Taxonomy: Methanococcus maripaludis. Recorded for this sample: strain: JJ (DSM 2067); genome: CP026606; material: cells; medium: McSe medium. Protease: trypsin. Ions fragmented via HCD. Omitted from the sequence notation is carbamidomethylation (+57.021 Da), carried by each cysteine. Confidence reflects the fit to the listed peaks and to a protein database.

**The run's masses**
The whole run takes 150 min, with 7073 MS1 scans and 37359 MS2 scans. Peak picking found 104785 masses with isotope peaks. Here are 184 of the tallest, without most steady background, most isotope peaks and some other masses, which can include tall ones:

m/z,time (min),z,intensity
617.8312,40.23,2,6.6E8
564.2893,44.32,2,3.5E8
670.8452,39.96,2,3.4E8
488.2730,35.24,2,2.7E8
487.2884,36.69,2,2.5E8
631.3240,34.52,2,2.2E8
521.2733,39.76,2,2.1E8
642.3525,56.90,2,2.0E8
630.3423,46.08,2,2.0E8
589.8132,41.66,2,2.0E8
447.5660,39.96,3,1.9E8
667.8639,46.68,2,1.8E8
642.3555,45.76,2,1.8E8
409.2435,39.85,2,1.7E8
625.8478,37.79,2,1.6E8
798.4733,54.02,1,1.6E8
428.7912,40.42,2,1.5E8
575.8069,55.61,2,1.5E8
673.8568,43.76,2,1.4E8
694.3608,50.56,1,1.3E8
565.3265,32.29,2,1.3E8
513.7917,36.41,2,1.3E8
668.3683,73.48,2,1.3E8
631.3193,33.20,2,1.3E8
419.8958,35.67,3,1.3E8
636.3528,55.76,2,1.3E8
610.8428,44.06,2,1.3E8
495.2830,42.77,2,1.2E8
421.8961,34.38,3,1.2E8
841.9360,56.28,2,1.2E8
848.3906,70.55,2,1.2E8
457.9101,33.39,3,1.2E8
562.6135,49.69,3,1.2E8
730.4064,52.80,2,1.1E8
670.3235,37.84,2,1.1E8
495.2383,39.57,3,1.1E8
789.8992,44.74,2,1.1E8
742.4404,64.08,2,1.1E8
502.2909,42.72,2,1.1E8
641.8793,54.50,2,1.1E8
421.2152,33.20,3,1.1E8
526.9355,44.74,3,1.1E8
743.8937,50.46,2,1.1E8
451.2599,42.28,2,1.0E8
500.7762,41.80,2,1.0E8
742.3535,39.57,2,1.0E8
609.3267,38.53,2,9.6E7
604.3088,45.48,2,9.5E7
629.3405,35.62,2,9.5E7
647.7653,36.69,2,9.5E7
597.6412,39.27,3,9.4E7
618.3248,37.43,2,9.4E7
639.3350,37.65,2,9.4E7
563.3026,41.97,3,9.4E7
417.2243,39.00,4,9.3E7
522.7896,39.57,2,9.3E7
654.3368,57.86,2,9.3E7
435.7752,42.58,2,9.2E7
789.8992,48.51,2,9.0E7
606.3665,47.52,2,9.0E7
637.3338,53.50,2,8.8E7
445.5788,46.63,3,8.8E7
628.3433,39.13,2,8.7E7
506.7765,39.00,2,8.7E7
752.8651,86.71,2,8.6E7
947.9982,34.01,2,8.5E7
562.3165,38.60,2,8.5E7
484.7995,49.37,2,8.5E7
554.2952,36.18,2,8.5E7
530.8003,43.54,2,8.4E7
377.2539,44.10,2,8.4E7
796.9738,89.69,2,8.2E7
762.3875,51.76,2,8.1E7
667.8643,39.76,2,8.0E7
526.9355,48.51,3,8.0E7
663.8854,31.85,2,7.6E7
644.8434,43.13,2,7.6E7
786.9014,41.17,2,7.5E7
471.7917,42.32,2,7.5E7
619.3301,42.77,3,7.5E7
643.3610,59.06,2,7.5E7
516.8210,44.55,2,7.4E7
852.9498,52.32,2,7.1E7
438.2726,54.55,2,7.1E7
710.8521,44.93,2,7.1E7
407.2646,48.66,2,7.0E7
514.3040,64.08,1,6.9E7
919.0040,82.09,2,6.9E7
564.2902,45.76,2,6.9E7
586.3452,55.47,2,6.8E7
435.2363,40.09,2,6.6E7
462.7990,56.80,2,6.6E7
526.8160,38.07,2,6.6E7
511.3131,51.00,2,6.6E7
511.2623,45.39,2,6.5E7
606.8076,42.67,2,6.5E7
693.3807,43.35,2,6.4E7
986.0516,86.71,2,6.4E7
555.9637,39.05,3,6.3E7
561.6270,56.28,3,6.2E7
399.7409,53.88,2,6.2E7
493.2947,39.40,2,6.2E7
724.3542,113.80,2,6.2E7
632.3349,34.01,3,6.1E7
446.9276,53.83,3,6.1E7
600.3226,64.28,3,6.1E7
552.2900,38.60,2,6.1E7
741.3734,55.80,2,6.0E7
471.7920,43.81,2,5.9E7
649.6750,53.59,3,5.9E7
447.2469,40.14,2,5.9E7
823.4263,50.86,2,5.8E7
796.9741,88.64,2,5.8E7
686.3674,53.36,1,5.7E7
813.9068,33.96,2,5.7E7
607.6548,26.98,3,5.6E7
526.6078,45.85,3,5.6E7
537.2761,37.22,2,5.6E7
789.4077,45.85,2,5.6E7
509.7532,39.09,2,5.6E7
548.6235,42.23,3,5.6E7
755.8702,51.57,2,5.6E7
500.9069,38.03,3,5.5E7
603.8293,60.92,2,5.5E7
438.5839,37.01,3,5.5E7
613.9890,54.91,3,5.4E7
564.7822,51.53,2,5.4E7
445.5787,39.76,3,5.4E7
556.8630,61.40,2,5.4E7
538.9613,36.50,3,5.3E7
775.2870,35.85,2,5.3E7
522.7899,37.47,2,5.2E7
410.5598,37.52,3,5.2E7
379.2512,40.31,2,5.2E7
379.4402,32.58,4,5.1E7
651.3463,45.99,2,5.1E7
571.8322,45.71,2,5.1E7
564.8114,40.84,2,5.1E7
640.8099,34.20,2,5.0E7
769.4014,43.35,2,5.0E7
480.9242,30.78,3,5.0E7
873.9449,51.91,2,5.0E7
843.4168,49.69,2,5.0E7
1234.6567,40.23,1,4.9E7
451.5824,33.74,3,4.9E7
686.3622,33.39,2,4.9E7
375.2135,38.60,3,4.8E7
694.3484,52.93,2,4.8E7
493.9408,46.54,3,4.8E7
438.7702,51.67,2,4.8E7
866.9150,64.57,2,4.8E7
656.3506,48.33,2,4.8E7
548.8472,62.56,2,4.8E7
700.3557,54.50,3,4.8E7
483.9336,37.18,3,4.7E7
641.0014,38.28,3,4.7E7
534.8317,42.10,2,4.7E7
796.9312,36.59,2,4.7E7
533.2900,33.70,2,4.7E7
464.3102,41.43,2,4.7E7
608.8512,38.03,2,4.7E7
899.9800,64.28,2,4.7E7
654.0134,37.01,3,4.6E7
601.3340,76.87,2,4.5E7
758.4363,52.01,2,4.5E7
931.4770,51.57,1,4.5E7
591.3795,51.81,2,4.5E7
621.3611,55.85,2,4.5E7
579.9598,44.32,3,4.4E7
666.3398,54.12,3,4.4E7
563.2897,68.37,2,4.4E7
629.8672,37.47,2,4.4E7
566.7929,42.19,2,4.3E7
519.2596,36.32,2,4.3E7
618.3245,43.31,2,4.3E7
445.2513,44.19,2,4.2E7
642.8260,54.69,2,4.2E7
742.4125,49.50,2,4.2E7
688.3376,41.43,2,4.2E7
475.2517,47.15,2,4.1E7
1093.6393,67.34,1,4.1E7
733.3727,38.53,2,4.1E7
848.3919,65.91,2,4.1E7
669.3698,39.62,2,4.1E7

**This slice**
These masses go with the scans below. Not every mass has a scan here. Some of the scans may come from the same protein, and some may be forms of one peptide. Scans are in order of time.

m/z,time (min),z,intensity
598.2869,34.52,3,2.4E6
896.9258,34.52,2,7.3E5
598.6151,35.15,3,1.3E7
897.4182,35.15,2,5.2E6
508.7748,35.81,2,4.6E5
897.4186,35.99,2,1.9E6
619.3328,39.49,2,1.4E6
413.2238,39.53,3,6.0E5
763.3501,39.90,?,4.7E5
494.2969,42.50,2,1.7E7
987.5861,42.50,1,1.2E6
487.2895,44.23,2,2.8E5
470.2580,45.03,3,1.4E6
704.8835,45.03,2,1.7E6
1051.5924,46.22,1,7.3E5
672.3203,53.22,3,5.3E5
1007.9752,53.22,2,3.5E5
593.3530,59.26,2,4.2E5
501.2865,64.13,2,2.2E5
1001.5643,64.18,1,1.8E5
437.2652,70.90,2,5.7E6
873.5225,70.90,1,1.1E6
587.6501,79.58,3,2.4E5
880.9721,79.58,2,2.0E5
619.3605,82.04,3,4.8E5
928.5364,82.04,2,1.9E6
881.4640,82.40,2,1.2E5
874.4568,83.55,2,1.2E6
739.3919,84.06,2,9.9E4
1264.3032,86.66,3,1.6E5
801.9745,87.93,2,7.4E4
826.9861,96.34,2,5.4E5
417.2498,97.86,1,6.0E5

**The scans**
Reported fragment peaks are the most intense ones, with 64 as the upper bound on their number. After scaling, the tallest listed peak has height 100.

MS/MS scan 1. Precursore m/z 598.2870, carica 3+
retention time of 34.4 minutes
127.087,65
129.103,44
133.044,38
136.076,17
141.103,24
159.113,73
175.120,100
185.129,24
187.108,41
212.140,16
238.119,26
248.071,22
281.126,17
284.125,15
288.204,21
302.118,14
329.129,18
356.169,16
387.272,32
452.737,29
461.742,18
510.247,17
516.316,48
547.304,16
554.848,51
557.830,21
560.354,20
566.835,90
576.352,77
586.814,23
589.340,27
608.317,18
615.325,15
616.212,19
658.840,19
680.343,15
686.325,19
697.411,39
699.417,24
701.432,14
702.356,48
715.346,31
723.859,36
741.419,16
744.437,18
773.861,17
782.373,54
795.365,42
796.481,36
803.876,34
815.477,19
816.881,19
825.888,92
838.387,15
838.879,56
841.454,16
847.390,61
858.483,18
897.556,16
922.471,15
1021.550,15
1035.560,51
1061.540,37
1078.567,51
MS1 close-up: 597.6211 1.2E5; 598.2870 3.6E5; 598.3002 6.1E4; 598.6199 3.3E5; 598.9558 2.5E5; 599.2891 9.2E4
Rank 1: VSCSSGHGYNGK(carb)EVIR (prob. 80%)
Source protein: Biotin synthase (HNP85_001561, A0A8T4CT25), if the peptide is right
Explained peaks: 133.04 is C(cam) immonium, 136.08 is Y immonium, 159.11 is a2, 175.12 is y1, 187.11 is b2, 288.20 is y2, 329.13 is b3-H2O, 387.27 is y3, 516.32 is y4, 608.32 is y10(2+), 680.34 is y12(2+), 715.35 is y13-NH3(2+), 723.86 is y13(2+), 744.44 is y6, 795.37 is y14-NH3(2+), 803.88 is y14(2+), 838.39 is y15-H2O(2+), 838.88 is y15-NH3(2+), 841.45 is y7-NH3, 847.39 is y15(2+), 858.48 is y7, 1021.55 is y8, 1061.54 is y9-NH3, 1078.57 is y9

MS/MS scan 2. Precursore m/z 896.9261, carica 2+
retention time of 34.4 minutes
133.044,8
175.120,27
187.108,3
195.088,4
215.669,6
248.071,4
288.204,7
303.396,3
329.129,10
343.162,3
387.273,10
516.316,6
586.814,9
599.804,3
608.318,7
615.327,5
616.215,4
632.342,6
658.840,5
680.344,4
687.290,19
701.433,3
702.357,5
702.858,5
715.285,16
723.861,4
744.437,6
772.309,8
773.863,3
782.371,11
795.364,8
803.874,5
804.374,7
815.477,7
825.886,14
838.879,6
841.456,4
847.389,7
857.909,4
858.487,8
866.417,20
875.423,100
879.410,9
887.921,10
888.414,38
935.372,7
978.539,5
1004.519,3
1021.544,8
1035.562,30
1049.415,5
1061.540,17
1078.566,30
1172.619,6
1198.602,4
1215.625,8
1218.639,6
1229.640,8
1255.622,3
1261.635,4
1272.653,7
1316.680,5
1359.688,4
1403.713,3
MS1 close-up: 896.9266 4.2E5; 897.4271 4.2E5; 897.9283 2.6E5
Rank 1: VSCSSGHGYNGK(carb)EVIR (prob. 90%)
Source protein: Biotin synthase (HNP85_001561, A0A8T4CT25)
Explained peaks: 133.04 is C(cam) immonium, 175.12 is y1, 187.11 is b2, 195.09 is internal-GH, 248.07 is internal-SC, 288.20 is y2, 329.13 is b3-H2O, 387.27 is y3, 516.32 is y4, 599.80 is y10-NH3(2+), 608.32 is y10(2+), 680.34 is y12(2+), 687.29 is a7, 715.29 is b7, 723.86 is y13(2+), 744.44 is y6, 772.31 is b8, 795.36 is y14-NH3(2+), 803.87 is y14(2+), 804.37 is y14(2+) 13C, 838.88 is y15-NH3(2+), 841.46 is y7-NH3, 847.39 is y15(2+), 858.49 is y7, 887.92 is p-H2O(2+), 888.41 is p-NH3(2+), 935.37 is b9, 1004.52 is y8-NH3, 1021.54 is y8, 1049.42 is b10, 1061.54 is y9-NH3, 1078.57 is y9, 1198.60 is y10-NH3, 1215.63 is y10, 1255.62 is y11-NH3, 1272.65 is y11, 1359.69 is y12

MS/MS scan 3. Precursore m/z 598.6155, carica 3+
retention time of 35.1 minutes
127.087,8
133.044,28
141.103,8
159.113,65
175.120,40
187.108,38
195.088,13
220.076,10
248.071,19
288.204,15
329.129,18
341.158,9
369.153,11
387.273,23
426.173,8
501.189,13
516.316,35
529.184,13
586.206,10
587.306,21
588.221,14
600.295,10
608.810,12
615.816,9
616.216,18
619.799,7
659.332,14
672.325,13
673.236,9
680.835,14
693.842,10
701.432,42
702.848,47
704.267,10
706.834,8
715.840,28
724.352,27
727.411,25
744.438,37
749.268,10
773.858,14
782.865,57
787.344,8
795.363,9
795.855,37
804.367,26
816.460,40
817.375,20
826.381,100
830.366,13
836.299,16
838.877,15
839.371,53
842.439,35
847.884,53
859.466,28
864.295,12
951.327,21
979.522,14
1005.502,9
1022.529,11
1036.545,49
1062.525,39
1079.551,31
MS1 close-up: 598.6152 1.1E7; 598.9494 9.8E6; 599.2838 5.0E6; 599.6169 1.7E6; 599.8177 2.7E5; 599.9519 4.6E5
Rank 1: no confident match

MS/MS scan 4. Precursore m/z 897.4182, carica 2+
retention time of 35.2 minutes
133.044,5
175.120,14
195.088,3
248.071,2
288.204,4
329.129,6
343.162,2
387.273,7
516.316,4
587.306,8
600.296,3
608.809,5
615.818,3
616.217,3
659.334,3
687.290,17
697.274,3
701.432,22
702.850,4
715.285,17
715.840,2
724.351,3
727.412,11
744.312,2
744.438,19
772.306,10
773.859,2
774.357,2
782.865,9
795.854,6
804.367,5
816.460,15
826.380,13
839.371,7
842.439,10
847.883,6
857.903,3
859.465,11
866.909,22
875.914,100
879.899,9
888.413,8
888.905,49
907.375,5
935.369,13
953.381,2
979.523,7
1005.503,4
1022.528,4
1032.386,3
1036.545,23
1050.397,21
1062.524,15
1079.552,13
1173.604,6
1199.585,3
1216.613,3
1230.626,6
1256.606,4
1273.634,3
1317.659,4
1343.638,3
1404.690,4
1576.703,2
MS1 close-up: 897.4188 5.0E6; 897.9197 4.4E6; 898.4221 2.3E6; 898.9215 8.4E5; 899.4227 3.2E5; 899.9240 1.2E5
Rank 1: unassigned

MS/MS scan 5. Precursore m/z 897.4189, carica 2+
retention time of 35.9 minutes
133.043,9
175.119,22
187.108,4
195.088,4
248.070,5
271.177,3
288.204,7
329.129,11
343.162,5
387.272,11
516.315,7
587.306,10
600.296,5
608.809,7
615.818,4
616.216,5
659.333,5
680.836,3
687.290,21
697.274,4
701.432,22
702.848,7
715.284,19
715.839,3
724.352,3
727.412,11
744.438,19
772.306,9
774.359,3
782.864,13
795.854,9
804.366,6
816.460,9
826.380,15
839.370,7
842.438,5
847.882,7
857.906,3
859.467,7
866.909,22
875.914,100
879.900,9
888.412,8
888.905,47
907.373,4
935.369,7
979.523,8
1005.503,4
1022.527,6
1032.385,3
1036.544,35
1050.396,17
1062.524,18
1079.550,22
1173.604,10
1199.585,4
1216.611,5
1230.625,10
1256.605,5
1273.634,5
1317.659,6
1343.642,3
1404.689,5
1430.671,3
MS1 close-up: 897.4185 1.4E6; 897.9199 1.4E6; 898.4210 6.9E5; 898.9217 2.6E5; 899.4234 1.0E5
Rank 1: unassigned

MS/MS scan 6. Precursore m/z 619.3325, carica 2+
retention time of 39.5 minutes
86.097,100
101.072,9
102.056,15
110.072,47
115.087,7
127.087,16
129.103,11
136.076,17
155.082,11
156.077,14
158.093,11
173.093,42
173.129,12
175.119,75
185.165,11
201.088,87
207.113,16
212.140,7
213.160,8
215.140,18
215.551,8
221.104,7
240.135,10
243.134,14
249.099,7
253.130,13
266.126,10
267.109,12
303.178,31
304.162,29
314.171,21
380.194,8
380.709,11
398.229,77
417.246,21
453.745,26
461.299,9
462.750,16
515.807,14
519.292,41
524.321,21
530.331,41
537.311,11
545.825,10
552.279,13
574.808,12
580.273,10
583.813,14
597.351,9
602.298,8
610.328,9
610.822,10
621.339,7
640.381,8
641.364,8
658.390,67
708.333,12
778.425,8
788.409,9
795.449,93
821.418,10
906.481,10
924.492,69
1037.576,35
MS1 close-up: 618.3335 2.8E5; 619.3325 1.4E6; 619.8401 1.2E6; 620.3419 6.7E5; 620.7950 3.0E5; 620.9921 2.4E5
Rank 1: AEIEHQLLER (prob. 50%); else AELEHQLLER (prob. 50%)
The I/L forms fit the peaks equally well.
Source protein: Formylmethanofuran--tetrahydromethanopterin formyltransferase (ftr, A0A8T4H2P4)
Explained peaks, assuming the first: 86.10 is L/I immonium, 101.07 is Q immonium, 102.06 is E immonium, 110.07 is H immonium, 158.09 is y1-NH3, 173.09 is a2, 175.12 is y1, 201.09 is b2, 215.14 is internal-EI-CO, 243.13 is internal-EI, 249.10 is internal-EH-H2O, 266.13 is internal-HQ, 267.11 is internal-EH, 304.16 is y2, 314.17 is b3, 380.19 is internal-IEH, 398.23 is y6(2+), 417.25 is y3, 453.75 is y7-H2O(2+), 462.75 is y7(2+), 519.29 is y8(2+), 530.33 is y4, 552.28 is a5, 574.81 is y9-H2O(2+), 580.27 is b5, 583.81 is y9(2+), 610.33 is p-H2O(2+), 610.82 is p-NH3(2+), 640.38 is y5-H2O, 641.36 is y5-NH3, 658.39 is y5, 708.33 is b6, 778.43 is y6-NH3, 795.45 is y6, 821.42 is b7, 906.48 is y7-H2O, 924.49 is y7, 1037.58 is y8

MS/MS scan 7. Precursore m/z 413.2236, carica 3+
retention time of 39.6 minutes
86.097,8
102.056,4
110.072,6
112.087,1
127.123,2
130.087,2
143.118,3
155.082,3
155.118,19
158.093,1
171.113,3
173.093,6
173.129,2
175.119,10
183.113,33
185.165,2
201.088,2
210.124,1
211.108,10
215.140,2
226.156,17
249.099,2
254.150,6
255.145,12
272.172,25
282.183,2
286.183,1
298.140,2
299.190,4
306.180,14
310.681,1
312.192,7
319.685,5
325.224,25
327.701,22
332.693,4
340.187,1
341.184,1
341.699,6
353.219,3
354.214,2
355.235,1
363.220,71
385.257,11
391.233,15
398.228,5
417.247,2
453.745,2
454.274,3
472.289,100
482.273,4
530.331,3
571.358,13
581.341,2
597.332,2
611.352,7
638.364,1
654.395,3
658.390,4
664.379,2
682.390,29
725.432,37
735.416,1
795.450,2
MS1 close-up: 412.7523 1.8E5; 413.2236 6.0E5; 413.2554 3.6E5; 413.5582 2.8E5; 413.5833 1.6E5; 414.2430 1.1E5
Rank 1: AEIEHQLLER (prob. 45%); else AELEHQLLER (prob. 45%)
The I/L forms fit the peaks equally well.
Source protein: Formylmethanofuran--tetrahydromethanopterin formyltransferase (ftr, A0A8T4H2P4)
Explained peaks, assuming the first: 86.10 is L/I immonium, 102.06 is E immonium, 110.07 is H immonium, 112.09 is R-NH3 immonium, 158.09 is y1-NH3, 173.09 is a2, 175.12 is y1, 201.09 is b2, 398.23 is y6(2+), 417.25 is y3, 453.75 is y7-H2O(2+), 530.33 is y4, 658.39 is y5, 795.45 is y6

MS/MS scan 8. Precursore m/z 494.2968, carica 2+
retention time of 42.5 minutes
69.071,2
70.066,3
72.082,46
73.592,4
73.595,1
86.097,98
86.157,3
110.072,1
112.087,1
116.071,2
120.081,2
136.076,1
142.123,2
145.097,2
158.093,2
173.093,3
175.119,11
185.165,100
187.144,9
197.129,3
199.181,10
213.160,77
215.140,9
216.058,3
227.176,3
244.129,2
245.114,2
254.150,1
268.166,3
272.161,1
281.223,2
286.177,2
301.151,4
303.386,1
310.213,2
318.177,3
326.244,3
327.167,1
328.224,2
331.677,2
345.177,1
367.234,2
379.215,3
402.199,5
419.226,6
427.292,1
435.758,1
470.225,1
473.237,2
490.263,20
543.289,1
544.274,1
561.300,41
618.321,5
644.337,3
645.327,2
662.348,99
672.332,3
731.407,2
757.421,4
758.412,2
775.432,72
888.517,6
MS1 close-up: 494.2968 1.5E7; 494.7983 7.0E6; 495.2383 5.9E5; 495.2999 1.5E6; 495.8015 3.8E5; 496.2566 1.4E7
Rank 1: VLITAATE(me)R (prob. 90%)
Source protein: Formylmethanofuran--tetrahydromethanopterin formyltransferase (ftr, A0A8T4H2P4)
Explained peaks: 72.08 is V immonium, 86.10 is L/I immonium, 112.09 is R-NH3 immonium, 145.10 is internal-TA-CO, 158.09 is y1-NH3, 173.09 is internal-TA, 175.12 is y1, 185.17 is a2, 187.14 is internal-IT-CO, 197.13 is internal-IT-H2O, 199.18 is internal-LI-CO, 213.16 is b2, 215.14 is internal-IT, 227.18 is internal-LI, 244.13 is internal-TAA, 245.11 is internal-TE(me), 268.17 is internal-ITA-H2O, 286.18 is internal-ITA, 301.15 is y2-NH3, 310.21 is internal-LIT-H2O, 318.18 is y2, 326.24 is b3, 328.22 is internal-LIT, 331.68 is y6(2+), 345.18 is internal-TAAT, 379.22 is y7-H2O(2+), 402.20 is y3-NH3, 419.23 is y3, 427.29 is b4, 435.76 is y8-H2O(2+), 473.24 is y4-NH3, 490.26 is y4, 543.29 is y5-H2O, 544.27 is y5-NH3, 561.30 is y5, 644.34 is y6-H2O, 645.33 is y6-NH3, 662.35 is y6, 757.42 is y7-H2O, 758.41 is y7-NH3, 775.43 is y7, 888.52 is y8

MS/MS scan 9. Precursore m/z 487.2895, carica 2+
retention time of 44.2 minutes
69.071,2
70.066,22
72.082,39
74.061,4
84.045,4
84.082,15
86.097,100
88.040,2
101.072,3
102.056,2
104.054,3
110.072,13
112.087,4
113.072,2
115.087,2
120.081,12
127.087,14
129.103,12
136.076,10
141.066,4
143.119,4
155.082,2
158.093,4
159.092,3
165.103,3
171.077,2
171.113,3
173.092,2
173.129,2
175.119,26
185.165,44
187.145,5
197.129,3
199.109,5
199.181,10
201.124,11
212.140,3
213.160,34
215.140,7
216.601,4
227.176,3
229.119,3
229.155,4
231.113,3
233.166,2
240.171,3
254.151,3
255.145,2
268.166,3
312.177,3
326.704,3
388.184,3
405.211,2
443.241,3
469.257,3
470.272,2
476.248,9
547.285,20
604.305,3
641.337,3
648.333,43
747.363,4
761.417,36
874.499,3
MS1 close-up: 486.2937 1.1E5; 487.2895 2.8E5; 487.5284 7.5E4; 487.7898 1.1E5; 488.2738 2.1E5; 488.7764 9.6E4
Relative to scan 8, the neutral mass is about 14.01 Da lighter. The peaks in common include that scan's b2 and y1. Shifted by that mass: that scan's y3 to 405.21, y4 to 476.25, y5 to 547.29, y6 to 648.33, y7 to 761.42.
Rank 1: VLITAATER (prob. 99%)
Source protein: Formylmethanofuran--tetrahydromethanopterin formyltransferase (ftr, A0A8T4H2P4)
Explained peaks: 72.08 is V immonium, 74.06 is T immonium, 84.05 is E-H2O immonium, 86.10 is L/I immonium, 102.06 is E immonium, 112.09 is R-NH3 immonium, 155.08 is internal-TA-H2O, 158.09 is y1-NH3, 173.09 is internal-TA, 175.12 is y1, 185.17 is a2, 187.15 is internal-IT-CO, 197.13 is internal-IT-H2O, 199.18 is internal-LI-CO, 213.16 is b2, 215.14 is internal-IT, 227.18 is internal-LI, 388.18 is y3-NH3, 405.21 is y3, 476.25 is y4, 547.29 is y5, 648.33 is y6, 761.42 is y7, 874.50 is y8

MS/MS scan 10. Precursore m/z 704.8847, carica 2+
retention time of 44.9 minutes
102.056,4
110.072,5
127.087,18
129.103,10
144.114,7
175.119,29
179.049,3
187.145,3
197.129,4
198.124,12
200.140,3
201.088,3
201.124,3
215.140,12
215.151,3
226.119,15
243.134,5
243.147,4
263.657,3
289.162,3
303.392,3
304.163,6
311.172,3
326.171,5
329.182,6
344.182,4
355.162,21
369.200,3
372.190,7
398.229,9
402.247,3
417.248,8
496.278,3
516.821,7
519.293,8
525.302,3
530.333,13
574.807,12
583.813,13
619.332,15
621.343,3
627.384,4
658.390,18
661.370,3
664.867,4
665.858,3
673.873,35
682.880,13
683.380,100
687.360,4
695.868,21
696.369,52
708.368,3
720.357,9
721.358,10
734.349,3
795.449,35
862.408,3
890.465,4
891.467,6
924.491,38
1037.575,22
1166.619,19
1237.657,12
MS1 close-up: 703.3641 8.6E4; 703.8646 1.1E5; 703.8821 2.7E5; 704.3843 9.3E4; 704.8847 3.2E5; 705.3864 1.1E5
Rank 1: K(carb)AEIEHQLLER (prob. 85%)
Source protein: Formylmethanofuran--tetrahydromethanopterin formyltransferase (ftr, A0A8T4H2P4)
Explained peaks: 102.06 is E immonium, 110.07 is H immonium, 144.11 is a1, 175.12 is y1, 201.09 is internal-AE, 215.14 is internal-EI-CO, 215.15 is a2, 226.12 is b2-NH3, 243.13 is internal-EI, 243.15 is b2, 304.16 is y2, 355.16 is b3-NH3, 372.19 is b3, 398.23 is y6(2+), 417.25 is y3, 519.29 is y8(2+), 530.33 is y4, 574.81 is y9-H2O(2+), 583.81 is y9(2+), 619.33 is y10(2+), 658.39 is y5, 696.37 is p-NH3(2+), 734.35 is b6-NH3, 795.45 is y6, 862.41 is b7-NH3, 924.49 is y7, 1037.58 is y8, 1166.62 is y9, 1237.66 is y10

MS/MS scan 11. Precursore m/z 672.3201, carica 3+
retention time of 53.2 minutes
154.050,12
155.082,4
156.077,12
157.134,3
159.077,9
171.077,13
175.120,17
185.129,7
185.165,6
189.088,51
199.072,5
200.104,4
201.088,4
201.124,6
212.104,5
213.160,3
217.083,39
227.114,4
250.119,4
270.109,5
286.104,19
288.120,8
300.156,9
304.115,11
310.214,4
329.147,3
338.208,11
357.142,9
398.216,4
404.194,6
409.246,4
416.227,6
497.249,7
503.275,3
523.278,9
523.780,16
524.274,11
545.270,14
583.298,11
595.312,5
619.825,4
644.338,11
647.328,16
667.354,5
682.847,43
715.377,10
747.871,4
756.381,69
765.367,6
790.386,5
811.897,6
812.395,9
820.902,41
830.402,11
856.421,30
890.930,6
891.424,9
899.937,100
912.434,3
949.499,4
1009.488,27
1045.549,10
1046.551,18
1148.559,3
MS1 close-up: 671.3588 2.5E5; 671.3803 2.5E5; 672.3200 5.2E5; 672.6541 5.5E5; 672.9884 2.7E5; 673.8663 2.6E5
Rank 1: SESAEFAQRPFGGQSFNR (prob. 99%)
Source protein: Fumarate reductase (CoM/CoB) subunit A (HNP85_000987, A0A7J9RXV0)
Explained peaks: 159.08 is internal-SA, 175.12 is y1, 189.09 is a2, 199.07 is b2-H2O, 200.10 is internal-AQ, 201.09 is internal-AE, 217.08 is b2, 270.11 is internal-ESA-H2O, 286.10 is b3-H2O, 288.12 is internal-ESA, 304.12 is b3, 357.14 is b4-H2O, 503.28 is internal-FAQR, 583.30 is y10(2+), 647.33 is y11(2+), 682.85 is y12(2+), 747.87 is y13-NH3(2+), 756.38 is y13(2+), 765.37 is y7, 811.90 is y14-H2O(2+), 812.40 is y14-NH3(2+), 820.90 is y14(2+), 856.42 is y15(2+), 890.93 is y16-H2O(2+), 891.42 is y16-NH3(2+), 899.94 is y16(2+), 912.43 is y8, 1009.49 is y9, 1148.56 is y10-NH3

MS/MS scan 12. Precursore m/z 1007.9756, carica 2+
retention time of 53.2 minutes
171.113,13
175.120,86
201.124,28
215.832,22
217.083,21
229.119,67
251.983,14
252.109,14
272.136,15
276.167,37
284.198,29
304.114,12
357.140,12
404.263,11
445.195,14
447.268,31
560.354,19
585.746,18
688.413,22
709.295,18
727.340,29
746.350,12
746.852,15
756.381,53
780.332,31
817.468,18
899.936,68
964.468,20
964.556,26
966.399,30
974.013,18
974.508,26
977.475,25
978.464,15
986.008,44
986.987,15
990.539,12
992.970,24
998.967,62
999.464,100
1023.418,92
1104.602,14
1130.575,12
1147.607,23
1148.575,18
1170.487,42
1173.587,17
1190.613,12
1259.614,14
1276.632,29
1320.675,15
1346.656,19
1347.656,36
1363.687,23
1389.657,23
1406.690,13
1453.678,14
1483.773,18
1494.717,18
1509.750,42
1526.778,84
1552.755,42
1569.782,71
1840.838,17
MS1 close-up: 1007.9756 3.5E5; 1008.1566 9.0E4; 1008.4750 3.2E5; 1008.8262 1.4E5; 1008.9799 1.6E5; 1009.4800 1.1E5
The same neutral mass as scan 11, at another charge and at about the same time. Recurring here: scan 11's b2, b3, y1, y13(2+) and y16(2+).
Rank 1: SESAEFAQRPFGGQSFNR (prob. 90%)
Source protein: Fumarate reductase (CoM/CoB) subunit A (HNP85_000987, A0A7J9RXV0)
Explained peaks: 175.12 is y1, 217.08 is b2, 272.14 is y2-NH3, 304.11 is b3, 357.14 is b4-H2O, 746.85 is b14(2+), 756.38 is y13(2+), 899.94 is y16(2+), 964.47 is y17(2+), 998.97 is p-H2O(2+), 999.46 is p-NH3(2+), 1148.58 is y10-NH3, 1276.63 is y11-NH3, 1347.66 is y12-NH3, 1494.72 is y13-NH3, 1840.84 is b17

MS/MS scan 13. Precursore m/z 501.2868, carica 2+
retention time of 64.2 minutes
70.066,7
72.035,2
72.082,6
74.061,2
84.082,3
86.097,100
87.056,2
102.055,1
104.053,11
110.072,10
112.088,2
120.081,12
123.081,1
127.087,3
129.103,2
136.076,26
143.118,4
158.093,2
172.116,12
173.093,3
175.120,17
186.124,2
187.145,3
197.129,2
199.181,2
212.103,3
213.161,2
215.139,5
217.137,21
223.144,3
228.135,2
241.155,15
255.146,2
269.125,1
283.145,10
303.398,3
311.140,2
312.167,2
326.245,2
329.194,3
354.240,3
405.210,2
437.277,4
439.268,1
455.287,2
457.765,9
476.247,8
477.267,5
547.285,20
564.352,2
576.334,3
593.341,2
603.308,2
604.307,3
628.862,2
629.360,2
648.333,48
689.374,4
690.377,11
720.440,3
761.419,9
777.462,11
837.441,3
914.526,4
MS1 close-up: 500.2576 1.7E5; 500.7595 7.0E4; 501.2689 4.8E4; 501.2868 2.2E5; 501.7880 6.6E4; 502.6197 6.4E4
Relative to scan 9, the neutral mass is about 27.99 Da heavier. Shared peaks include that scan's y1, y3, y4, y5, y6 and y7. Moved by the same mass: that scan's b2 to 241.16.
Rank 1: (fo)-VLITAATER (prob. 85%)
Source protein: Formylmethanofuran--tetrahydromethanopterin formyltransferase (ftr, A0A8T4H2P4)
Explained peaks: 72.08 is V immonium, 74.06 is T immonium, 86.10 is L/I immonium, 102.06 is E immonium, 112.09 is R-NH3 immonium, 158.09 is y1-NH3, 173.09 is internal-TA, 175.12 is y1, 187.15 is internal-IT-CO, 197.13 is internal-IT-H2O, 213.16 is a2, 215.14 is internal-IT, 223.14 is b2-H2O, 241.16 is b2, 326.25 is a3, 354.24 is b3, 405.21 is y3, 437.28 is b4-H2O, 455.29 is b4, 476.25 is y4, 547.29 is y5, 648.33 is y6, 761.42 is y7

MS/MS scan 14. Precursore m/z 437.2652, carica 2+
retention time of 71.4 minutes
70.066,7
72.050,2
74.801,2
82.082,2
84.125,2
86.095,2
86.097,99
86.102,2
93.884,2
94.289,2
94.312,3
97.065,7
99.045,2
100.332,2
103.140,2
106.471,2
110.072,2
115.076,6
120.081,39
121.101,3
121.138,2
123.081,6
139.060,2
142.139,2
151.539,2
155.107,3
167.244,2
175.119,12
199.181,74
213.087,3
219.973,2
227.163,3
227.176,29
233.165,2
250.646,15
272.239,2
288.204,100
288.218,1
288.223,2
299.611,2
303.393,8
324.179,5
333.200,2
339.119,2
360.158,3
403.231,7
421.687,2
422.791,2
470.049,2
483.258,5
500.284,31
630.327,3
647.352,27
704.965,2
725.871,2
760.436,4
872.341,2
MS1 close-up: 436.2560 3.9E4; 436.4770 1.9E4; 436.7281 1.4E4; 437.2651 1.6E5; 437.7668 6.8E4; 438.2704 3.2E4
Rank 1: LLFPDIR (prob. 99%)
Source protein: Biotin synthase (HNP85_001561, A0A8T4CT25)
Explained peaks: 70.07 is P immonium, 86.10 is L/I immonium, 120.08 is F immonium, 175.12 is y1, 199.18 is a2, 213.09 is internal-PD, 227.18 is b2, 250.65 is y4(2+), 288.20 is y2, 324.18 is y5(2+), 360.16 is internal-FPD, 403.23 is y3, 483.26 is y4-NH3, 500.28 is y4, 630.33 is y5-NH3, 647.35 is y5, 760.44 is y6

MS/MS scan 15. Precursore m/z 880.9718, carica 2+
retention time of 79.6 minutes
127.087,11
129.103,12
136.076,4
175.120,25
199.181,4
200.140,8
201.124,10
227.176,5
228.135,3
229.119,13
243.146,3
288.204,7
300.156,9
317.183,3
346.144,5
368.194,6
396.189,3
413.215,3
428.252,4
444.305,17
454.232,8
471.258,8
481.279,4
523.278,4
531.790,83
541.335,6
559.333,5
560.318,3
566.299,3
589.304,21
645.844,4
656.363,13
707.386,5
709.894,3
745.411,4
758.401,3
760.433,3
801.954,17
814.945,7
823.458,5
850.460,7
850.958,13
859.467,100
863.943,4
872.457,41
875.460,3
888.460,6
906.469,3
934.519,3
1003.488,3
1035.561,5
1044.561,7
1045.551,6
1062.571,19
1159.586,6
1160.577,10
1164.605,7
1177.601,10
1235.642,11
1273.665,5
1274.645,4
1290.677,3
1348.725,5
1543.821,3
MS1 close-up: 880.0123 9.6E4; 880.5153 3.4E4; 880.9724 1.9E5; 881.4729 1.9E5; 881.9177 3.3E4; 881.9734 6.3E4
Rank 1: LGGNALAETQVFGSIAGR (prob. 99%)
Source protein: Fumarate reductase (CoM/CoB) subunit A (HNP85_000987, A0A7J9RXV0)
Explained peaks: 175.12 is y1, 200.14 is a3, 228.14 is b3, 396.19 is b5-NH3, 413.22 is b5, 560.32 is y6, 707.39 is y7, 758.40 is y15-H2O(2+), 872.46 is p-NH3(2+), 934.52 is y9, 1035.56 is y10, 1164.61 is y11, 1235.64 is y12, 1348.73 is y13

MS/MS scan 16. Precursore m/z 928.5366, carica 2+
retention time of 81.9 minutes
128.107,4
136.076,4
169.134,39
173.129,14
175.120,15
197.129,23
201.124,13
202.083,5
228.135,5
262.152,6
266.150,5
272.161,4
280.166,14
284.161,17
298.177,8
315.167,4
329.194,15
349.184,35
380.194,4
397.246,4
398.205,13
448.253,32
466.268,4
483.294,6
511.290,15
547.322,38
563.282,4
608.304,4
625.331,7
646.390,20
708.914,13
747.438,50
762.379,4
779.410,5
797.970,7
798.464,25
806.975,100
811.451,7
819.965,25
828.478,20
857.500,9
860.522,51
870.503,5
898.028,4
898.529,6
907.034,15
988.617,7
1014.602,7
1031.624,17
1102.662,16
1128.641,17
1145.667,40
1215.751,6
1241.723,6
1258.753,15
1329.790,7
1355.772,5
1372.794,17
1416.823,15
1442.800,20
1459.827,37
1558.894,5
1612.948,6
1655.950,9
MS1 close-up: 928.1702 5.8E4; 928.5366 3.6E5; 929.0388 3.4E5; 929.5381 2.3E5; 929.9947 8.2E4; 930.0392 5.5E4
Rank 1: VTPVSNLNK(carb)LTVVVSSR (prob. 90%)
Source protein: Protein G-related albumin-binding (GA) module domain-containing protein (HNP85_001675, A0A7J9S0X6)
Explained peaks: 169.13 is internal-PV-CO, 173.13 is a2, 175.12 is y1, 197.13 is internal-PV, 201.12 is b2, 202.08 is internal-SN, 228.14 is internal-NL, 262.15 is y2, 266.15 is internal-PVS-H2O, 280.17 is b3-H2O, 284.16 is internal-PVS, 298.18 is b3, 315.17 is internal-SNL, 349.18 is y3, 397.25 is b4, 398.21 is internal-PVSN, 448.25 is y4, 466.27 is b5-H2O, 511.29 is internal-PVSNL, 547.32 is y5, 625.33 is internal-PVSNLN, 646.39 is y6, 747.44 is y7, 797.97 is b15(2+), 819.97 is y15-NH3(2+), 828.48 is y15(2+), 860.52 is y8, 1014.60 is y9-NH3, 1031.62 is y9, 1128.64 is y10-NH3, 1145.67 is y10, 1241.72 is y11-NH3, 1258.75 is y11, 1355.77 is y12-NH3, 1372.79 is y12, 1442.80 is y13-NH3, 1459.83 is y13, 1558.89 is y14, 1655.95 is y15

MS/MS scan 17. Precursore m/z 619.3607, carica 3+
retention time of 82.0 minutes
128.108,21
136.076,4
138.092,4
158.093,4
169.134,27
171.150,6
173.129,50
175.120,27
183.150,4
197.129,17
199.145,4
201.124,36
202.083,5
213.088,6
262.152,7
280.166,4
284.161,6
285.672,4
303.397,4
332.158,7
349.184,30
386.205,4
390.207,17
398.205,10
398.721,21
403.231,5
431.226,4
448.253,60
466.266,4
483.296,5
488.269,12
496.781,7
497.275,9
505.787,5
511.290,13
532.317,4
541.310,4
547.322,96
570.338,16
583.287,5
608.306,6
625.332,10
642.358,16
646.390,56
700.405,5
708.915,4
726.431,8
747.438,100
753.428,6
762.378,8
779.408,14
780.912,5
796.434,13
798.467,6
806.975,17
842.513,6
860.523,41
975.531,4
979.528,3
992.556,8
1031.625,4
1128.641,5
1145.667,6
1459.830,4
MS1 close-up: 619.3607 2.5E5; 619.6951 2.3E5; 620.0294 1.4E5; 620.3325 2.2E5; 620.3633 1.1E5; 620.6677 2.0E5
Same neutral mass as scan 16, in a different charge state and at about the same time. The peaks in common include that scan's y4, y5, y6, y7, y8, y9, y10 and y13.
Rank 1: VTPVSNLNK(carb)LTVVVSSR (prob. 90%)
Source protein: Protein G-related albumin-binding (GA) module domain-containing protein (HNP85_001675, A0A7J9S0X6)
Explained peaks: 158.09 is y1-NH3, 169.13 is internal-PV-CO, 171.15 is internal-VV-CO, 173.13 is a2, 175.12 is y1, 197.13 is internal-PV, 199.15 is internal-VV, 201.12 is b2, 202.08 is internal-SN, 262.15 is y2, 280.17 is b3-H2O, 284.16 is internal-PVS, 332.16 is y3-NH3, 349.18 is y3, 398.21 is internal-PVSN, 431.23 is y4-NH3, 448.25 is y4, 466.27 is b5-H2O, 511.29 is internal-PVSNL, 547.32 is y5, 625.33 is internal-PVSNLN, 646.39 is y6, 747.44 is y7, 842.51 is y8-H2O, 860.52 is y8, 979.53 is b9-NH3, 1031.63 is y9, 1128.64 is y10-NH3, 1145.67 is y10, 1459.83 is y13

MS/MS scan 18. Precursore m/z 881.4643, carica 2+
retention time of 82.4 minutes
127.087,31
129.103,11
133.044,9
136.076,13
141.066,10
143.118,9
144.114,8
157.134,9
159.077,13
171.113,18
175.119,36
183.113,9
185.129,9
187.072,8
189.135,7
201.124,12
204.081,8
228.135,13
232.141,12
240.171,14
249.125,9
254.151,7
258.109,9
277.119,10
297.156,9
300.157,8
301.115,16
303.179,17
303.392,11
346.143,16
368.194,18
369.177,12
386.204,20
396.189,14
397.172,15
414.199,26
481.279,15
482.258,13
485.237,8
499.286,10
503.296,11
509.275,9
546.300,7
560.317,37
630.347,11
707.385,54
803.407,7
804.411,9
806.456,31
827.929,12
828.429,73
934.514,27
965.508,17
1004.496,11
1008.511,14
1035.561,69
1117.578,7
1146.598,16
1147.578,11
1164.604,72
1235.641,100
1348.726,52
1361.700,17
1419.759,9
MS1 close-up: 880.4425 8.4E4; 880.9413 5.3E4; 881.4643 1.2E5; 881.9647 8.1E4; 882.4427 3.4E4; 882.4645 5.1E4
Relative to scan 15, this peptide measures about 0.98 Da heavier. Shared peaks include scan 15's y1, y6, y7, y9, y10, y11, y12 and y13. Moved by the same mass: scan 15's b5 to 414.20.
Rank 1: LGGN(deam)ALAETQVFGSIAGR (prob. 98%)
Source protein: Fumarate reductase (CoM/CoB) subunit A (HNP85_000987, A0A7J9RXV0)
Explained peaks: 143.12 is a2, 157.13 is internal-AL-CO, 159.08 is internal-N(deam)A-CO, 171.11 is b2, 175.12 is y1, 183.11 is internal-SI-H2O, 185.13 is internal-AL, 187.07 is internal-N(deam)A, 201.12 is internal-SI, 228.14 is b3, 232.14 is y2, 300.16 is internal-N(deam)AL, 301.12 is internal-GGN(deam)A, 303.18 is y3, 386.20 is a5, 396.19 is b5-H2O, 397.17 is b5-NH3, 414.20 is b5, 503.30 is y5, 509.28 is b6-H2O, 560.32 is y6, 707.39 is y7, 806.46 is y8, 934.51 is y9, 1035.56 is y10, 1146.60 is y11-H2O, 1147.58 is y11-NH3, 1164.60 is y11, 1235.64 is y12, 1348.73 is y13, 1419.76 is y14

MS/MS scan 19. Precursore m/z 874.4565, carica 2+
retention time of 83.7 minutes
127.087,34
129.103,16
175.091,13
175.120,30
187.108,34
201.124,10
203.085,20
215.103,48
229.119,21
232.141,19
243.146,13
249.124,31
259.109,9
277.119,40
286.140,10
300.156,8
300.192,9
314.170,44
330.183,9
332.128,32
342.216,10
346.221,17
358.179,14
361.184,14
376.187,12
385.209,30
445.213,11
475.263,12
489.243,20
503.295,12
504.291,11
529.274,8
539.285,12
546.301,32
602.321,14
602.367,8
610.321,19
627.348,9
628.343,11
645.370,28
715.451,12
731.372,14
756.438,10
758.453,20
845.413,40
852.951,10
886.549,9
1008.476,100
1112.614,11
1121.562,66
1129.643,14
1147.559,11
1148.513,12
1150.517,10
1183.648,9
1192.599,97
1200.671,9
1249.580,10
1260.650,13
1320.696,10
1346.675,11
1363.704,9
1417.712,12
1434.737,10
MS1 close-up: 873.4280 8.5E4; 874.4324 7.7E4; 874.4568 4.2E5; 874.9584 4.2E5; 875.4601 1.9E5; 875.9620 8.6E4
Rank 1: DVVAK(carb)AIYNEIQEGR (prob. 90%)
Source protein: Fumarate reductase (CoM/CoB) subunit A (HNP85_000987, A0A7J9RXV0)
Explained peaks: 175.12 is y1, 187.11 is a2, 215.10 is b2, 232.14 is y2, 243.15 is internal-AK(carb), 314.17 is b3, 342.22 is internal-VAK(carb), 361.18 is y3, 385.21 is b4, 489.24 is y4, 539.29 is b5-NH3, 610.32 is b6-NH3, 627.35 is b6, 731.37 is y6, 845.41 is y7, 1008.48 is y8, 1121.56 is y9, 1192.60 is y10, 1346.68 is y11-NH3, 1363.70 is y11, 1417.71 is y12-NH3, 1434.74 is y12

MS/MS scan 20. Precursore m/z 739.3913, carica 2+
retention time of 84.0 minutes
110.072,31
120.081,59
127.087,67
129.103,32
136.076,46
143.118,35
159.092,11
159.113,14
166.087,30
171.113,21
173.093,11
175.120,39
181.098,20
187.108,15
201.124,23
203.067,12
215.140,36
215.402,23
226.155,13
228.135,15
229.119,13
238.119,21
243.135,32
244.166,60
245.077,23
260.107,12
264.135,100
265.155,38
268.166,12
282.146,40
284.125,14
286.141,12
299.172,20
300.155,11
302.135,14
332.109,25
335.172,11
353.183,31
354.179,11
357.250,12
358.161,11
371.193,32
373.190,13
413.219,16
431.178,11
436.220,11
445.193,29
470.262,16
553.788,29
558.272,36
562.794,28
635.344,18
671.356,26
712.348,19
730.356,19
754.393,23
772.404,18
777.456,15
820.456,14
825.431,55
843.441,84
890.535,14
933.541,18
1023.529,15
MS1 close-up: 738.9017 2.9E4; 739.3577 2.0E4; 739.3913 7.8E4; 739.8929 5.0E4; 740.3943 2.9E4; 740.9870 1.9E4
Rank 1: IGQCVLTAPTTAVF (prob. 99%)
Source protein: Formylmethanofuran--tetrahydromethanopterin formyltransferase (ftr, A0A8T4H2P4)
Explained peaks: 120.08 is F immonium, 143.12 is a2, 166.09 is y1, 171.11 is b2, 265.16 is y2, 282.15 is b3-NH3, 299.17 is b3, 300.16 is internal-PTT, 371.19 is internal-TAPT, 373.19 is internal-CVL, 470.26 is internal-PTTAV, 558.27 is b5, 635.34 is y6, 671.36 is b6, 754.39 is b7-H2O, 772.40 is b7, 825.43 is b8-H2O, 843.44 is b8, 1023.53 is b10-H2O

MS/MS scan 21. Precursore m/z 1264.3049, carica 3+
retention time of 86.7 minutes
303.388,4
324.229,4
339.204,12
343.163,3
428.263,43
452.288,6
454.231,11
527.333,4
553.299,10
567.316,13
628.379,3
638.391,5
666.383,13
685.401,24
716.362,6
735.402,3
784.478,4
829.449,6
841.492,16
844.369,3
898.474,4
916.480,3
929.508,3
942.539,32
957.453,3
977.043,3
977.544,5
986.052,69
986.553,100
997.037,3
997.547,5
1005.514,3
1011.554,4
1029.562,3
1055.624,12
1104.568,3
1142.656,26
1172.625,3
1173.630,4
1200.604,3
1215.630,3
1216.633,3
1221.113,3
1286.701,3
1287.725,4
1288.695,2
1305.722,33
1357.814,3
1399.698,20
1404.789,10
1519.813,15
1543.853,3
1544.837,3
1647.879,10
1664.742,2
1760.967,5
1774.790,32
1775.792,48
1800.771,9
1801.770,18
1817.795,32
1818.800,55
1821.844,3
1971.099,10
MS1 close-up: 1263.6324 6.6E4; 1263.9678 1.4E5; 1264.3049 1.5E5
Rank 1: not identified

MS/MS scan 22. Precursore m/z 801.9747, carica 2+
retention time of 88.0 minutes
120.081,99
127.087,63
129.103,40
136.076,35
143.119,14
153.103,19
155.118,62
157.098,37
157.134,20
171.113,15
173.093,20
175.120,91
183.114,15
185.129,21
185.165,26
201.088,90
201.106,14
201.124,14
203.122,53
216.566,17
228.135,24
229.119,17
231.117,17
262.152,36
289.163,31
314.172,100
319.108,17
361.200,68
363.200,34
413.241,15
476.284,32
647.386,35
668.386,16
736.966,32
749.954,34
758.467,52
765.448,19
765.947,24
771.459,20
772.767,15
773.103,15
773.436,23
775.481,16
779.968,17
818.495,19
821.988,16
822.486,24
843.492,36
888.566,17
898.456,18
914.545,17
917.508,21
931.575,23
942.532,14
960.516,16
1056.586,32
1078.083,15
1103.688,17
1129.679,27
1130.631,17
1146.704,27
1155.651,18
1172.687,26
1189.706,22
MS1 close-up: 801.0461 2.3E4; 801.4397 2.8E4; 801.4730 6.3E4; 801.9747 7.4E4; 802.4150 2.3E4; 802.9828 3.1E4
Rank 1: no peptide assigned

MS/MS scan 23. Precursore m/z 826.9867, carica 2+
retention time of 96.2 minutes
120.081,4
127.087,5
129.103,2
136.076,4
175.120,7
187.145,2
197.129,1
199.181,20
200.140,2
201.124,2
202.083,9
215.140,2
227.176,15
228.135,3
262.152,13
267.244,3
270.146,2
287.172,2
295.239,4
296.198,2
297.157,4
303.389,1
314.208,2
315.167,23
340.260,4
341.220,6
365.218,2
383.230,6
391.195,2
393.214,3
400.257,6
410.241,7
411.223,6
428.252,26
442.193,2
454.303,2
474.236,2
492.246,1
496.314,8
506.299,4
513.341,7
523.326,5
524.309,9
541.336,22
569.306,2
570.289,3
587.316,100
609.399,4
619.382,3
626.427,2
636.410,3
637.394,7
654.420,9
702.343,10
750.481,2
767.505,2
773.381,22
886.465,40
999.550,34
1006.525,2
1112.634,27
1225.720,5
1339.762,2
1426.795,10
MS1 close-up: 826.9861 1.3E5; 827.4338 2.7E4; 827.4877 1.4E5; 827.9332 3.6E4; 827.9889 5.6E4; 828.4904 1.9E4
Rank 1: IISNLLILADPVESR (prob. 99%)
Source protein: DNA ligase (lig, Q6LYM1)
Explained peaks: 175.12 is y1, 197.13 is internal-PV, 199.18 is a2, 200.14 is internal-NL-CO, 201.12 is internal-IS, 202.08 is internal-SN, 227.18 is b2, 228.14 is internal-NL, 262.15 is y2, 296.20 is b3-H2O, 297.16 is internal-ISN-H2O, 314.21 is b3, 315.17 is internal-ISN, 340.26 is internal-LLI, 341.22 is internal-NLL, 391.20 is y3, 400.26 is a4, 410.24 is b4-H2O, 411.22 is b4-NH3, 428.25 is b4, 454.30 is internal-NLLI, 513.34 is a5, 523.33 is b5-H2O, 524.31 is b5-NH3, 541.34 is b5, 569.31 is y5-H2O, 570.29 is y5-NH3, 587.32 is y5, 626.43 is a6, 636.41 is b6-H2O, 637.39 is b6-NH3, 654.42 is b6, 702.34 is y6, 750.48 is b7-NH3, 767.51 is b7, 773.38 is y7, 886.47 is y8, 999.55 is y9, 1112.63 is y10, 1225.72 is y11, 1339.76 is y12, 1426.80 is y13

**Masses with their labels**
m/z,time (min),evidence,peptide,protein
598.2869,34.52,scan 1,VSCSSGHGYNGK(carb)EVIR (uncertain),"Biotin synthase (A0A8T4CT25), if the peptide is right"
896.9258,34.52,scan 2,VSCSSGHGYNGK(carb)EVIR,Biotin synthase (A0A8T4CT25)
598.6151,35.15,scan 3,no label,-
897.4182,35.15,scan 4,no label,-
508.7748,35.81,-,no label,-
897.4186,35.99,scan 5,no label,-
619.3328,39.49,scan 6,AEIEHQLLER (I or L uncertain),ftr
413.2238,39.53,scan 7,AEIEHQLLER (I or L uncertain),ftr
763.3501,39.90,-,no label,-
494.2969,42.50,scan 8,VLITAATE(me)R,ftr
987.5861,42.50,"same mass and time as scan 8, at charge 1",VLITAATE(me)R,ftr
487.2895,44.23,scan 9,VLITAATER,ftr
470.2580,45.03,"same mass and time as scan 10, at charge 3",K(carb)AEIEHQLLER,ftr
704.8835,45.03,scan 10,K(carb)AEIEHQLLER,ftr
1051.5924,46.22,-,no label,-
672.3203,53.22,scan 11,SESAEFAQRPFGGQSFNR,Fumarate reductase (CoM/CoB) subunit A (A0A7J9RXV0)
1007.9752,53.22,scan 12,SESAEFAQRPFGGQSFNR,Fumarate reductase (CoM/CoB) subunit A (A0A7J9RXV0)
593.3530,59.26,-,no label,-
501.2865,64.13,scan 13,(fo)-VLITAATER,ftr
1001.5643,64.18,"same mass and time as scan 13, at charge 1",(fo)-VLITAATER,ftr
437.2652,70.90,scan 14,LLFPDIR,Biotin synthase (A0A8T4CT25)
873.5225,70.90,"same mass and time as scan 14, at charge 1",LLFPDIR,Biotin synthase (A0A8T4CT25)
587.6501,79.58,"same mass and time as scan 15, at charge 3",LGGNALAETQVFGSIAGR,Fumarate reductase (CoM/CoB) subunit A (A0A7J9RXV0)
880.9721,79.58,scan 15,LGGNALAETQVFGSIAGR,Fumarate reductase (CoM/CoB) subunit A (A0A7J9RXV0)
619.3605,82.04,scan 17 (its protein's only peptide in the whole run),VTPVSNLNK(carb)LTVVVSSR,Protein G-related albumin-binding (GA) module domain-containing protein (A0A7J9S0X6) (rests on one peptide)
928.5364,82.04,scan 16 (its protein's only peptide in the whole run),VTPVSNLNK(carb)LTVVVSSR,Protein G-related albumin-binding (GA) module domain-containing protein (A0A7J9S0X6) (rests on one peptide)
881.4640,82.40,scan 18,LGGN(deam)ALAETQVFGSIAGR,Fumarate reductase (CoM/CoB) subunit A (A0A7J9RXV0)
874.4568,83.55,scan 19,DVVAK(carb)AIYNEIQEGR,Fumarate reductase (CoM/CoB) subunit A (A0A7J9RXV0)
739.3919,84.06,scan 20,IGQCVLTAPTTAVF,ftr
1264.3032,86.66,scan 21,no label,-
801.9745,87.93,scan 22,no label,-
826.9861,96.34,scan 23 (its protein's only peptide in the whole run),IISNLLILADPVESR,lig (rests on one peptide)
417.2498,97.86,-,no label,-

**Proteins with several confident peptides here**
- Scans 2 and 14: 2 peptides of Biotin synthase (HNP85_001561, A0A8T4CT25). These scans cover residues 118-133 and 271-277 of its 341 residues. Scan 1 may belong here too.
- Scans 6, 7, 8, 9, 10, 13 and 20: 4 peptides of Formylmethanofuran--tetrahydromethanopterin formyltransferase (ftr, A0A8T4H2P4). These scans cover residues 23-31 and 81-105 of its 302 residues.
- Scans 11, 12, 15, 18 and 19: 3 peptides of Fumarate reductase (CoM/CoB) subunit A (HNP85_000987, A0A7J9RXV0). These scans cover residues 101-118, 280-294 and 377-394 of its 539 residues.